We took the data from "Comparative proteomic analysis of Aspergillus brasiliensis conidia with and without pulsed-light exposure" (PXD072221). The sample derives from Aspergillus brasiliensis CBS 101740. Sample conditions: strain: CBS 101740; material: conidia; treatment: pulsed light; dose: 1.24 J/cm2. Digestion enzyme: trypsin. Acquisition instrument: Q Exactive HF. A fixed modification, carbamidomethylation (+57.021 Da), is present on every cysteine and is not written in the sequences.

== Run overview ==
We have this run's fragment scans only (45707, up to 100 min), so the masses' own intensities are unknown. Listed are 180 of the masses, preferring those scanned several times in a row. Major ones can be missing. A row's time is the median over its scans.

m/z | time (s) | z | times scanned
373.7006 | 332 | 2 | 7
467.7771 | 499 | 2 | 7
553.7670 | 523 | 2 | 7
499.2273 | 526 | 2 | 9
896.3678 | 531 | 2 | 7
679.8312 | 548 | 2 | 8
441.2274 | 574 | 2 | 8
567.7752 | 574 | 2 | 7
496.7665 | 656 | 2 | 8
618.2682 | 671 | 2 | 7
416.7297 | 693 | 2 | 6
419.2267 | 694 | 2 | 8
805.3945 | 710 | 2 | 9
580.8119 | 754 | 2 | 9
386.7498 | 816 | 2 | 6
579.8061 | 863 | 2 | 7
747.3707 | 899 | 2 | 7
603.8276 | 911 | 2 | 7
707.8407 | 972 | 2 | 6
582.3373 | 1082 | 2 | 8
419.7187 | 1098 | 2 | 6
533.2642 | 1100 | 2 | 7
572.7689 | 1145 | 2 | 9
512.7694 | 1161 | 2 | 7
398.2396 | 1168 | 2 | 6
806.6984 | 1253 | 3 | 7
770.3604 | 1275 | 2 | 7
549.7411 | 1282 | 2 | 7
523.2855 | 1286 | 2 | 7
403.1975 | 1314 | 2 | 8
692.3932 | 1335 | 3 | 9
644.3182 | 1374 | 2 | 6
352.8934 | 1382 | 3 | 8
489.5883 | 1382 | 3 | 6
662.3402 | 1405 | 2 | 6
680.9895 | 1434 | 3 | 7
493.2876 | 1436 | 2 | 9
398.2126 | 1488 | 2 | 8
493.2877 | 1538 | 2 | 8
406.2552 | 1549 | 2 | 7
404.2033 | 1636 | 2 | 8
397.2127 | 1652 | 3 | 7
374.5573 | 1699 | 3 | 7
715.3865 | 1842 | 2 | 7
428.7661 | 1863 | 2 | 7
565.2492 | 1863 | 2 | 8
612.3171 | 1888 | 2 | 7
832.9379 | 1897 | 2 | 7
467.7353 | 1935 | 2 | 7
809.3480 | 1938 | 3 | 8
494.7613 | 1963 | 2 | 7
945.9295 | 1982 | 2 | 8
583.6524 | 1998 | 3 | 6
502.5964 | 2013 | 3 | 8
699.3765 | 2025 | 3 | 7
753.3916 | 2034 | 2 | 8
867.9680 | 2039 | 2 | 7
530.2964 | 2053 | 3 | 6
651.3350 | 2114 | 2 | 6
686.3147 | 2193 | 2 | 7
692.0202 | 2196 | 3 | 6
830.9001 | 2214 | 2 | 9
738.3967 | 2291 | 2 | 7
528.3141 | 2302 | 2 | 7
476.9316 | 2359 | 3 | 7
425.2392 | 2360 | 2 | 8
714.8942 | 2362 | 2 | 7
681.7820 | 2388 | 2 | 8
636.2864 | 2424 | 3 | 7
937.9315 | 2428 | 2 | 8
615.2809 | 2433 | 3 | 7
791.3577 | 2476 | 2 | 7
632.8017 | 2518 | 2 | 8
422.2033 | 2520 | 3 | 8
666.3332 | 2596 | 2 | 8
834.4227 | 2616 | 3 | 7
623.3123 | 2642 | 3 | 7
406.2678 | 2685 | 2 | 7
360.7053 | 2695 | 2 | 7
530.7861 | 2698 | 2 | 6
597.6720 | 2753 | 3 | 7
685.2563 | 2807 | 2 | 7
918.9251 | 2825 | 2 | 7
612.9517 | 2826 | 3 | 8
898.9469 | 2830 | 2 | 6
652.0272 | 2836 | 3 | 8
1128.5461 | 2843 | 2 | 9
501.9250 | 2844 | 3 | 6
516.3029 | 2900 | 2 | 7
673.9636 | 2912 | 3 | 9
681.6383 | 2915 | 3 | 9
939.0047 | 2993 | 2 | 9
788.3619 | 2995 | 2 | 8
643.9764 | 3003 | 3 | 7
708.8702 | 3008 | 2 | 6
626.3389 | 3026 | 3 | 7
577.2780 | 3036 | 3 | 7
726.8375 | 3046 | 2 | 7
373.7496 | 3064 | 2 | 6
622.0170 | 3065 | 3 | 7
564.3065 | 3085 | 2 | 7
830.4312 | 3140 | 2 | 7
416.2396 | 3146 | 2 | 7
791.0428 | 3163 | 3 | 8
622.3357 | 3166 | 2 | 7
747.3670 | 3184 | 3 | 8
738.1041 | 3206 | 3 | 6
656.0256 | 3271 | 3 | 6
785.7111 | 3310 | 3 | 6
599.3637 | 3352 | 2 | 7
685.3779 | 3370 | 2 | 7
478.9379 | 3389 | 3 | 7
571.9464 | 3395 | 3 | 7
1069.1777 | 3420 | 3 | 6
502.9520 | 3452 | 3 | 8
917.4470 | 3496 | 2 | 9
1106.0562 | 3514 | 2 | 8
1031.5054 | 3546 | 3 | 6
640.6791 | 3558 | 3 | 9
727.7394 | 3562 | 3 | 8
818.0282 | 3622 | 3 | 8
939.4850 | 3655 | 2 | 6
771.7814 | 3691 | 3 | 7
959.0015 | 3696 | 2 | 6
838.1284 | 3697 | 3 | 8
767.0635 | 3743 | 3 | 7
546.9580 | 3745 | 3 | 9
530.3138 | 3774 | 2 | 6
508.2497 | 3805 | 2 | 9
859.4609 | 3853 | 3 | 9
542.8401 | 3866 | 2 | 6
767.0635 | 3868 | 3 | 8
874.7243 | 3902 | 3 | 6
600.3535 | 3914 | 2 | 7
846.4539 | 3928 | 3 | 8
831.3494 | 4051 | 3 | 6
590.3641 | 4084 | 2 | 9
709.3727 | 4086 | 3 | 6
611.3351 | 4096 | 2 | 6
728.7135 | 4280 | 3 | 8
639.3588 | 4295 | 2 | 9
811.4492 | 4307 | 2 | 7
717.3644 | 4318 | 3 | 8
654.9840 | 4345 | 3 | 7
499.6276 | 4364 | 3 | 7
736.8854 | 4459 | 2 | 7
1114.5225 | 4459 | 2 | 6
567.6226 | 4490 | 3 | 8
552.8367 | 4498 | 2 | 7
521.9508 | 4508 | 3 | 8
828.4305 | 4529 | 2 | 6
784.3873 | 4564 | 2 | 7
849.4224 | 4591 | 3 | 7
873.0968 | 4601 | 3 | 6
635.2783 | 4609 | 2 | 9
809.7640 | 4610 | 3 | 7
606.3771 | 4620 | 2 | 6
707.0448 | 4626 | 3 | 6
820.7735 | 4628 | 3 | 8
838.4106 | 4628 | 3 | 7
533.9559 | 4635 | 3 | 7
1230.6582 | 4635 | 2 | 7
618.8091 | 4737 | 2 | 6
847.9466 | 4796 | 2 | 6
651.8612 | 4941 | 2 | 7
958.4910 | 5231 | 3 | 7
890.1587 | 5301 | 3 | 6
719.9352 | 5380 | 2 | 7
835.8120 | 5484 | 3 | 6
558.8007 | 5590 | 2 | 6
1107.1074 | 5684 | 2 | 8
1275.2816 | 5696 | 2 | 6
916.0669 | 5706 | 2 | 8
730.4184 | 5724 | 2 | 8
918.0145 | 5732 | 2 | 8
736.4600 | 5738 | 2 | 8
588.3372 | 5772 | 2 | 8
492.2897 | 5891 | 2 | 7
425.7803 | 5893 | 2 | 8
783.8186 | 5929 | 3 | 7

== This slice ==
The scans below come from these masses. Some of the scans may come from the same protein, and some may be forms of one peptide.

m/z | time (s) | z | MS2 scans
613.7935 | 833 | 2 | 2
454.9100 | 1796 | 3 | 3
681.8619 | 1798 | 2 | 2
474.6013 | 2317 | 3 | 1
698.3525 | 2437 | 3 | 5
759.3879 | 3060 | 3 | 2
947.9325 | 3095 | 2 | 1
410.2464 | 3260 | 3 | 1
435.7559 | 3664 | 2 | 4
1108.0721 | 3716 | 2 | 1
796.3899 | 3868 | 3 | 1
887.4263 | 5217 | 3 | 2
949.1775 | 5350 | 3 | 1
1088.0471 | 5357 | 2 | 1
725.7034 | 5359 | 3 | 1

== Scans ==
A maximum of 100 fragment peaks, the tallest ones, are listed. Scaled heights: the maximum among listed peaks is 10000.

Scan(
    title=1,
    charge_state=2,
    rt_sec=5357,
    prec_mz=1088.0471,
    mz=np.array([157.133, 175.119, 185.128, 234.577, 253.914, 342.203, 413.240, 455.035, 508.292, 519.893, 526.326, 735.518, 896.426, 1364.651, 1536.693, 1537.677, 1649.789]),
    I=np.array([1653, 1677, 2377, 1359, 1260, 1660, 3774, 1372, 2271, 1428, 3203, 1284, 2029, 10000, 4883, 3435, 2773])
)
Likeliest peptide: AILDLIGDPEELWSDYGIR
Assignment confidence: probable, 90%
Source protein: Mannosyl-oligosaccharide glucosidase (ASPBRDRAFT_131651, A0A1L9UC48)
Peak labels: 157.133 = a2; 175.119 = y1; 185.128 = b2; 342.203 = int ILD; 413.240 = b4; 508.292 = y4; 526.326 = b5; 896.426 = y7; 1364.651 = y11; 1536.693 = y13; 1649.789 = y14

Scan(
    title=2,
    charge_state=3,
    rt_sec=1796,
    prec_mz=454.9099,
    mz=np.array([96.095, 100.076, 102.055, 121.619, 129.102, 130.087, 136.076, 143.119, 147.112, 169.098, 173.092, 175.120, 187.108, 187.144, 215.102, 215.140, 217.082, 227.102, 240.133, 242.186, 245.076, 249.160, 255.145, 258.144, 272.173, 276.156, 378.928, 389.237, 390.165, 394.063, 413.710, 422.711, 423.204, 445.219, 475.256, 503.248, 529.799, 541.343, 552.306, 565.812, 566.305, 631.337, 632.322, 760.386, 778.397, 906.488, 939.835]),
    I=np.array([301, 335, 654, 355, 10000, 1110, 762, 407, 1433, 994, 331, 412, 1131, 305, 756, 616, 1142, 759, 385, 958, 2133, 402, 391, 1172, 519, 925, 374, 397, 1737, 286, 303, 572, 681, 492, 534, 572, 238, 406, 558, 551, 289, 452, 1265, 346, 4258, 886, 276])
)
Likeliest peptide: VDELKPEYIEK
Assignment confidence: secure, 99%
Source protein: Uncharacterized protein (ASPBRDRAFT_39823, A0A1L9USF9)
Peak labels: 102.055 = immonium E; 129.102 = y1-H2O; 130.087 = y1-NH3; 136.076 = immonium Y; 147.112 = y1; 187.108 = a2; 215.102 = b2; 258.144 = y2-H2O; 276.156 = y2; 389.237 = y3; 390.165 = int PEY; 503.248 = int PEYI; 552.306 = y4; 565.812 = y9-H2O²⁺; 566.305 = y9-NH3²⁺; 632.322 = y10²⁺; 760.386 = y6-H2O; 778.397 = y6; 906.488 = y7

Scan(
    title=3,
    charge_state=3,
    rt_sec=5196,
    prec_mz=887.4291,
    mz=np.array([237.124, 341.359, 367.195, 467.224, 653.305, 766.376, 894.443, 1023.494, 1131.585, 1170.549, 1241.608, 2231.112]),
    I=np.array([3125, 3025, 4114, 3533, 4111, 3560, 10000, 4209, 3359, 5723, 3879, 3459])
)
Likeliest peptide: TYADEASPVPSVTGLFEGALWYER picked at isotope +2
Assignment confidence: probable, 90%
Source protein: NADH:ubiquinone oxidoreductase 30kDa subunit domain-containing protein (ASPBRDRAFT_71245, A0A1L9V1Z9)
Peak labels: 237.124 = a2; 467.224 = y3; 653.305 = y4; 766.376 = y5; 894.443 = y7; 1023.494 = y8; 1170.549 = y9

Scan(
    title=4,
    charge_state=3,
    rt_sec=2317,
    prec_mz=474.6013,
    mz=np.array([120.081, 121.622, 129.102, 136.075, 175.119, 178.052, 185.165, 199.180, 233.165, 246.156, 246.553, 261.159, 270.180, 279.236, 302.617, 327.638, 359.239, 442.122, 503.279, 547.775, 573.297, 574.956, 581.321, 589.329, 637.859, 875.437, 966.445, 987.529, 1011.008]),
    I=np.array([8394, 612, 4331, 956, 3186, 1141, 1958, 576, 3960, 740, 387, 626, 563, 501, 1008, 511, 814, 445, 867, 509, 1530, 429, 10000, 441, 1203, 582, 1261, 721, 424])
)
Likeliest peptide: FIGVIYRPATER
Assignment confidence: probable, 90%
Source protein: Erythromycin esterase (ASPBRDRAFT_129440, A0A1L9UFT1)
Peak labels: 120.081 = immonium F; 136.075 = immonium Y; 175.119 = y1; 233.165 = a2; 261.159 = b2; 270.180 = int IGV; 503.279 = y8²⁺; 573.297 = y5; 581.321 = y10²⁺; 637.859 = y11²⁺; 875.437 = y7-NH3; 987.529 = y8-H2O

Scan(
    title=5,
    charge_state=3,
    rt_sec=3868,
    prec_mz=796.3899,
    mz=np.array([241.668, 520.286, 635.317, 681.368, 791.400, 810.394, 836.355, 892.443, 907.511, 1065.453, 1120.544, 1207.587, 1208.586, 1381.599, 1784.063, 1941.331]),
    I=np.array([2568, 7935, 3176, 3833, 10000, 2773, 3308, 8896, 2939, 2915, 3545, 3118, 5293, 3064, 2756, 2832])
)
Likeliest peptide: YHTAAEYTQISDITGVDFPTR picked at isotope +2
Assignment confidence: probable, 90%
Source protein: NADH:ubiquinone oxidoreductase 30kDa subunit domain-containing protein (ASPBRDRAFT_71245, A0A1L9V1Z9)
Peak labels: 520.286 = y4; 635.317 = y5; 791.400 = y7; 836.355 = b7; 892.443 = y8; 1065.453 = b9; 1120.544 = y10; 1207.587 = y11; 1208.586 = y11 13C

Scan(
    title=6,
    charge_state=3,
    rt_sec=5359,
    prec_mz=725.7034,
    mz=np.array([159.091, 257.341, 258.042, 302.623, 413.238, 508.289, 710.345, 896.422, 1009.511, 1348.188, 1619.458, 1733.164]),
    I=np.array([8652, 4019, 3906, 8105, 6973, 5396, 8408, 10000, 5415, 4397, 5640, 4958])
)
Same neutral mass as scan 1, in a different charge state and at about the same time. Recurring here: that scan's b4, y4 and y7.
Likeliest peptide: AILDLIGDPEELWSDYGIR
Assignment confidence: probable, 90%
Source protein: Mannosyl-oligosaccharide glucosidase (ASPBRDRAFT_131651, A0A1L9UC48)
Peak labels: 159.091 = immonium W; 413.238 = b4; 508.289 = y4; 710.345 = y6; 896.422 = y7; 1009.511 = y8

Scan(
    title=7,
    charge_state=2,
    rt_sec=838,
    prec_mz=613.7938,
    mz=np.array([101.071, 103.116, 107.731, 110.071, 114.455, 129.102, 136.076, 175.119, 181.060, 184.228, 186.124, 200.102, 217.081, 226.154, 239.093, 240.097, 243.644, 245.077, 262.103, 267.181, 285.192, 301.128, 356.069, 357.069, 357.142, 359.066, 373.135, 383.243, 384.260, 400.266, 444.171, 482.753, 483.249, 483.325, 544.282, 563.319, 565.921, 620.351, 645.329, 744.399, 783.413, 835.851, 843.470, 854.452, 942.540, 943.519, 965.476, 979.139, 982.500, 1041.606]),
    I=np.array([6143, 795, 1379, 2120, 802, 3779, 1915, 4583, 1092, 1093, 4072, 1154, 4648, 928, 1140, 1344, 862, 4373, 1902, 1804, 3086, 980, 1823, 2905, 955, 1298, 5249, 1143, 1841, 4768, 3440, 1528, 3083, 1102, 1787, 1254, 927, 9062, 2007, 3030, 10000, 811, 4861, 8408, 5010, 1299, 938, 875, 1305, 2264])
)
Likeliest peptide: DEQAYGYPKR
Assignment confidence: secure, 99%
Source protein: Uncharacterized protein (ASPBRDRAFT_39823, A0A1L9USF9)
Peak labels: 101.071 = immonium Q; 136.076 = immonium Y; 175.119 = y1; 200.102 = int QA; 217.081 = a2; 226.154 = int PK; 245.077 = b2; 373.135 = b3; 383.243 = y3-NH3; 400.266 = y3; 444.171 = b4; 483.249 = y8-NH3²⁺; 620.351 = y5; 783.413 = y6; 854.452 = y7; 965.476 = y8-NH3; 982.500 = y8
Likely co-fragmented peptide: GKVVVVTGASGPR [z=2] - 186.124 = b2; 285.192 = b3; 384.260 = b4; 483.325 = b5; 544.282 = y6; 645.329 = y7; 744.399 = y8; 843.470 = y9; 942.540 = y10; 1041.606 = y11

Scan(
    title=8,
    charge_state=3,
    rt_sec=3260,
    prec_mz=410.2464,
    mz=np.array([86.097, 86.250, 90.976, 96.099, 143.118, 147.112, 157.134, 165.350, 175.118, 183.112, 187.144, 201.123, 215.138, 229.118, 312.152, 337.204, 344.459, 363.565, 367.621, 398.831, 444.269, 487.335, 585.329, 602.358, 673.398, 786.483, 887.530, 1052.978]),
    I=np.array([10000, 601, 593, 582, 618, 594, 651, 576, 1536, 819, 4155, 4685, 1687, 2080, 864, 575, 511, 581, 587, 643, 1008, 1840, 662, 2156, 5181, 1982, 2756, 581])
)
Likeliest peptide: IDITIADALKR
Assignment confidence: secure, 99%
Source protein: Probable threonine--tRNA ligase, cytoplasmic (ASPBRDRAFT_171794, A0A1L9USN9)
Peak labels: 86.097 = immonium L/I; 175.118 = y1; 187.144 = int IT-CO; 201.123 = a2; 215.138 = int IT; 229.118 = b2; 337.204 = y6²⁺; 444.269 = y8²⁺; 487.335 = y4; 585.329 = y5-NH3; 602.358 = y5; 673.398 = y6; 786.483 = y7; 887.530 = y8

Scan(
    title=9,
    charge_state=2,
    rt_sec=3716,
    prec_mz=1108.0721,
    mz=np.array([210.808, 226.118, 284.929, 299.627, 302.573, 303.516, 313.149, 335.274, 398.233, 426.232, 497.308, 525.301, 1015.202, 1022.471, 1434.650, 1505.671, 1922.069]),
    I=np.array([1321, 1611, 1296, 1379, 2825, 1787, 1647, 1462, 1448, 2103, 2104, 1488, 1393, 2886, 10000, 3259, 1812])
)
Likeliest peptide: unknown

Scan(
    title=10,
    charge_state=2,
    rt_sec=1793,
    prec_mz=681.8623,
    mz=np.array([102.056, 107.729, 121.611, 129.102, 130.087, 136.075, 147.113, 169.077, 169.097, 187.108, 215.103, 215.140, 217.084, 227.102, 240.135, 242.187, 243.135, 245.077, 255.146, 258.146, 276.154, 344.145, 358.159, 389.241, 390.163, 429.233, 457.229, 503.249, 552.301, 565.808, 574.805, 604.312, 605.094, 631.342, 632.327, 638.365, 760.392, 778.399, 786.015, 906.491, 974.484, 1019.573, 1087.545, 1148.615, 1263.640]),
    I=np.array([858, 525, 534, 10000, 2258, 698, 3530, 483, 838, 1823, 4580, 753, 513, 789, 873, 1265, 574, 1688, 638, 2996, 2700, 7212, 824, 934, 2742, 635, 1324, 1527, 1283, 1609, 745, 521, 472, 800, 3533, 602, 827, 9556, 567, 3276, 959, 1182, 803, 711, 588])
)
The same neutral mass as scan 2, in a different charge state and at about the same time. Recurring here: that scan's b2, y1, y2, y3, y4, y6, y7 and y10²⁺.
Likeliest peptide: VDELKPEYIEK
Assignment confidence: secure, 99%
Source protein: Uncharacterized protein (ASPBRDRAFT_39823, A0A1L9USF9)
Peak labels: 102.056 = immonium E; 129.102 = y1-H2O; 130.087 = y1-NH3; 136.075 = immonium Y; 147.113 = y1; 187.108 = a2; 215.103 = b2; 215.140 = int EL-CO; 227.102 = int PE; 242.187 = int LK; 243.135 = int EL; 245.077 = int DE; 258.146 = y2-H2O; 276.154 = y2; 344.145 = b3; 358.159 = int DEL; 389.241 = y3; 390.163 = int PEY; 429.233 = a4; 457.229 = b4; 503.249 = int PEYI; 552.301 = y4; 565.808 = y9-H2O²⁺; 574.805 = y9²⁺; 632.327 = y10²⁺; 760.392 = y6-H2O; 778.399 = y6; 906.491 = y7; 974.484 = b8; 1019.573 = y8; 1148.615 = y9; 1263.640 = y10

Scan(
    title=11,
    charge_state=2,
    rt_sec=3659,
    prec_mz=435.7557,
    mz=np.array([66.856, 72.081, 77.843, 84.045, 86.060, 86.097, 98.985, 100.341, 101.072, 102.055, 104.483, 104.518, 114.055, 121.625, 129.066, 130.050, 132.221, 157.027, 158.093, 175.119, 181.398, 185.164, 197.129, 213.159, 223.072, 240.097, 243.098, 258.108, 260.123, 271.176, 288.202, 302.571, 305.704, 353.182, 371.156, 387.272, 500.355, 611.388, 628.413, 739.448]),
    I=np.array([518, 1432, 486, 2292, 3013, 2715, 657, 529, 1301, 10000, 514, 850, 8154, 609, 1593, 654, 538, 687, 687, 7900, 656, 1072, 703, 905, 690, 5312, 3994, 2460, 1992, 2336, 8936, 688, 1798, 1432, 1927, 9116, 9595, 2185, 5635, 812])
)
Likeliest peptide: (ac)-AEQLVLR
Assignment confidence: secure, 99%
Source protein: Uncharacterized protein (ASPBRDRAFT_39823, A0A1L9USF9)
Peak labels: 72.081 = immonium V; 84.045 = immonium E-H2O; 86.060 = a1; 86.097 = immonium L/I; 101.072 = immonium Q; 102.055 = immonium E; 114.055 = b1; 158.093 = y1-NH3; 175.119 = y1; 185.164 = int LV-CO; 213.159 = int LV; 240.097 = int EQ-H2O; 243.098 = b2; 258.108 = int EQ; 271.176 = y2-NH3; 288.202 = y2; 371.156 = b3; 387.272 = y3; 500.355 = y4; 611.388 = y5-NH3; 628.413 = y5; 739.448 = y6-H2O

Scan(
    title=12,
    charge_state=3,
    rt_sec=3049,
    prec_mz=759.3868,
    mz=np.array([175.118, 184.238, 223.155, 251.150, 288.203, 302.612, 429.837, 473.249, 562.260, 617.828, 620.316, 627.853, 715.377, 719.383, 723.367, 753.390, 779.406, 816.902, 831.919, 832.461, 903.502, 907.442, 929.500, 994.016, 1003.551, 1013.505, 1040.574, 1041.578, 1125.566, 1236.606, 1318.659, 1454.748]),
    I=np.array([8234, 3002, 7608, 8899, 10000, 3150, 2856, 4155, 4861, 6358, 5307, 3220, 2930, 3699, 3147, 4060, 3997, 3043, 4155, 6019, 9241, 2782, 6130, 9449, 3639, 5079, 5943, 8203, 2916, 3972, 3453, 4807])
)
Likeliest peptide: HLYSLHAGDEIHALVFSPNR
Assignment confidence: probable, 90%
Source protein: Uncharacterized protein (ASPBRDRAFT_39823, A0A1L9USF9)
Peak labels: 175.118 = y1; 223.155 = a2; 251.150 = b2; 473.249 = y4; 562.260 = b10²⁺; 620.316 = y5; 719.383 = y6; 753.390 = p-H2O³⁺; 779.406 = b14²⁺; 831.919 = y15²⁺; 832.461 = y7; 903.502 = y8; 1013.505 = y18²⁺; 1040.574 = y9; 1236.606 = b11; 1454.748 = y13

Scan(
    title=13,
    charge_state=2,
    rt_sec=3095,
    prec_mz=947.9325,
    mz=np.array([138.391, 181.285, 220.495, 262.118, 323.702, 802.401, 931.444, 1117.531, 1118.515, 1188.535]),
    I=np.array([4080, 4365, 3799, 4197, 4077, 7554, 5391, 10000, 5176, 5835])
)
Likeliest peptide: NFEGGTTAWEPVSAGTDR
Assignment confidence: uncertain, 60%
Source protein: NADH:ubiquinone oxidoreductase 30kDa subunit domain-containing protein (ASPBRDRAFT_71245, A0A1L9V1Z9), if the peptide is right
Peak labels: 262.118 = b2; 802.401 = y8; 931.444 = y9; 1117.531 = y10

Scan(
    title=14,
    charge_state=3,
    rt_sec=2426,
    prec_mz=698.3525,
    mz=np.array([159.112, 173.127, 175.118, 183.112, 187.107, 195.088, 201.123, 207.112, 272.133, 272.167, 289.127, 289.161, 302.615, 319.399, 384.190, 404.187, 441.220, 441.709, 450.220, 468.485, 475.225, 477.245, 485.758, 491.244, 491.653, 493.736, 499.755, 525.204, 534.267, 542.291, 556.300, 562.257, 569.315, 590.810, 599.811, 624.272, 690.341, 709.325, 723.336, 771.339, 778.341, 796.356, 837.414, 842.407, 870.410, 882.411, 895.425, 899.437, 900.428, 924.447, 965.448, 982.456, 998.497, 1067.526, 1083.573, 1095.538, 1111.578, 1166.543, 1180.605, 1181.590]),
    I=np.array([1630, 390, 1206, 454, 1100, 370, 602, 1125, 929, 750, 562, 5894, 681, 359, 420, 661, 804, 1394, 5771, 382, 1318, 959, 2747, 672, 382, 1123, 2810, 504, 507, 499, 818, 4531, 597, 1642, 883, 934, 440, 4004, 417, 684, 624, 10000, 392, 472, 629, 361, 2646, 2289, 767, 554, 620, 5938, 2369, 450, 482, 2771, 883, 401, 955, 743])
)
Likeliest peptide: KFVGHTNDVLSVSFSADNR
Assignment confidence: secure, 99%
Source protein: Uncharacterized protein (ASPBRDRAFT_39823, A0A1L9USF9)
Peak labels: 159.112 = int SV-CO; 173.127 = int LS-CO; 175.118 = y1; 183.112 = int LS-H2O; 187.107 = int SV; 195.088 = int GH; 201.123 = int LS; 272.133 = y2-NH3; 289.161 = y2; 384.190 = b7-NH3²⁺; 404.187 = y3; 441.220 = b8-H2O²⁺; 441.709 = b8-NH3²⁺; 450.220 = b8²⁺; 475.225 = y4; 491.244 = b9-NH3²⁺; 499.755 = b9²⁺; 556.300 = b10²⁺; 562.257 = y5; 569.315 = b5; 590.810 = b11-H2O²⁺; 599.811 = b11²⁺; 709.325 = y6; 778.341 = y7-H2O; 796.356 = y7; 882.411 = b8-NH3; 895.425 = y8; 899.437 = b8; 900.428 = y17-H2O²⁺; 982.456 = y9; 998.497 = b9; 1095.538 = y10; 1111.578 = b10; 1180.605 = b11-H2O; 1181.590 = b11-NH3

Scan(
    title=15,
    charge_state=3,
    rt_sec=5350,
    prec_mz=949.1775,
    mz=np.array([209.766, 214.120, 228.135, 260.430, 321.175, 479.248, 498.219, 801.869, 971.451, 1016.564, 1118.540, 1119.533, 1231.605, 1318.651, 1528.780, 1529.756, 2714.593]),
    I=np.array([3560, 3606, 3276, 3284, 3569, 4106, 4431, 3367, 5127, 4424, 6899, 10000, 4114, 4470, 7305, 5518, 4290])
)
Likeliest peptide: ALVQLSYAIGVAEPLSIFVETYGTSSK picked at isotope +2
Assignment confidence: probable, 90%
Source protein: S-adenosylmethionine synthase (ASPBRDRAFT_41640, A0A1L9UQK8)
Peak labels: 228.135 = int VQ; 321.175 = y3; 479.248 = y5; 971.451 = y9; 1016.564 = b10; 1118.540 = y10; 1231.605 = y11; 1318.651 = y12; 1528.780 = y14

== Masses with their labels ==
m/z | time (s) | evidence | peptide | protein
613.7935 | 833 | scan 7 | DEQAYGYPKR | Uncharacterized protein (A0A1L9USF9)
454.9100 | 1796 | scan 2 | VDELKPEYIEK | Uncharacterized protein (A0A1L9USF9)
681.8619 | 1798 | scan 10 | VDELKPEYIEK | Uncharacterized protein (A0A1L9USF9)
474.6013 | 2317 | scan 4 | FIGVIYRPATER | Erythromycin esterase (A0A1L9UFT1)
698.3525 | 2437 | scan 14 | KFVGHTNDVLSVSFSADNR | Uncharacterized protein (A0A1L9USF9)
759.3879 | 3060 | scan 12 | HLYSLHAGDEIHALVFSPNR | Uncharacterized protein (A0A1L9USF9)
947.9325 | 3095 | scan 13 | NFEGGTTAWEPVSAGTDR (uncertain) | NADH:ubiquinone oxidoreductase 30kDa subunit domain-containing protein (A0A1L9V1Z9), if the peptide is right
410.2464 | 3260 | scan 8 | IDITIADALKR | Probable threonine--tRNA ligase, cytoplasmic (A0A1L9USN9)
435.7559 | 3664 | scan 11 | (ac)-AEQLVLR | Uncharacterized protein (A0A1L9USF9)
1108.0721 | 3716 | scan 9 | no label | -
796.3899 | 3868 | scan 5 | YHTAAEYTQISDITGVDFPTR picked at isotope +2 | NADH:ubiquinone oxidoreductase 30kDa subunit domain-containing protein (A0A1L9V1Z9)
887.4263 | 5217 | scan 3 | TYADEASPVPSVTGLFEGALWYER picked at isotope +2 | NADH:ubiquinone oxidoreductase 30kDa subunit domain-containing protein (A0A1L9V1Z9)
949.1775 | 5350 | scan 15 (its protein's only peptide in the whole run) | ALVQLSYAIGVAEPLSIFVETYGTSSK picked at isotope +2 | S-adenosylmethionine synthase (A0A1L9UQK8) (rests on one peptide)
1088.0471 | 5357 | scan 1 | AILDLIGDPEELWSDYGIR | Mannosyl-oligosaccharide glucosidase (A0A1L9UC48)
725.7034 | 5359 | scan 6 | AILDLIGDPEELWSDYGIR | Mannosyl-oligosaccharide glucosidase (A0A1L9UC48)

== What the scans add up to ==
- Scans 2, 7, 10, 11, 12 and 14: 5 peptides of Uncharacterized protein (ASPBRDRAFT_39823, A0A1L9USF9). These scans cover residues 2-8, 48-57, 100-118, 226-245 and 267-277 of its 316 residues.
- Scans 3 and 5: 2 peptides of NADH:ubiquinone oxidoreductase 30kDa subunit domain-containing protein (ASPBRDRAFT_71245, A0A1L9V1Z9). These scans cover residues 73-93 and 116-139 of its 706 residues. Scan 13 may belong here too.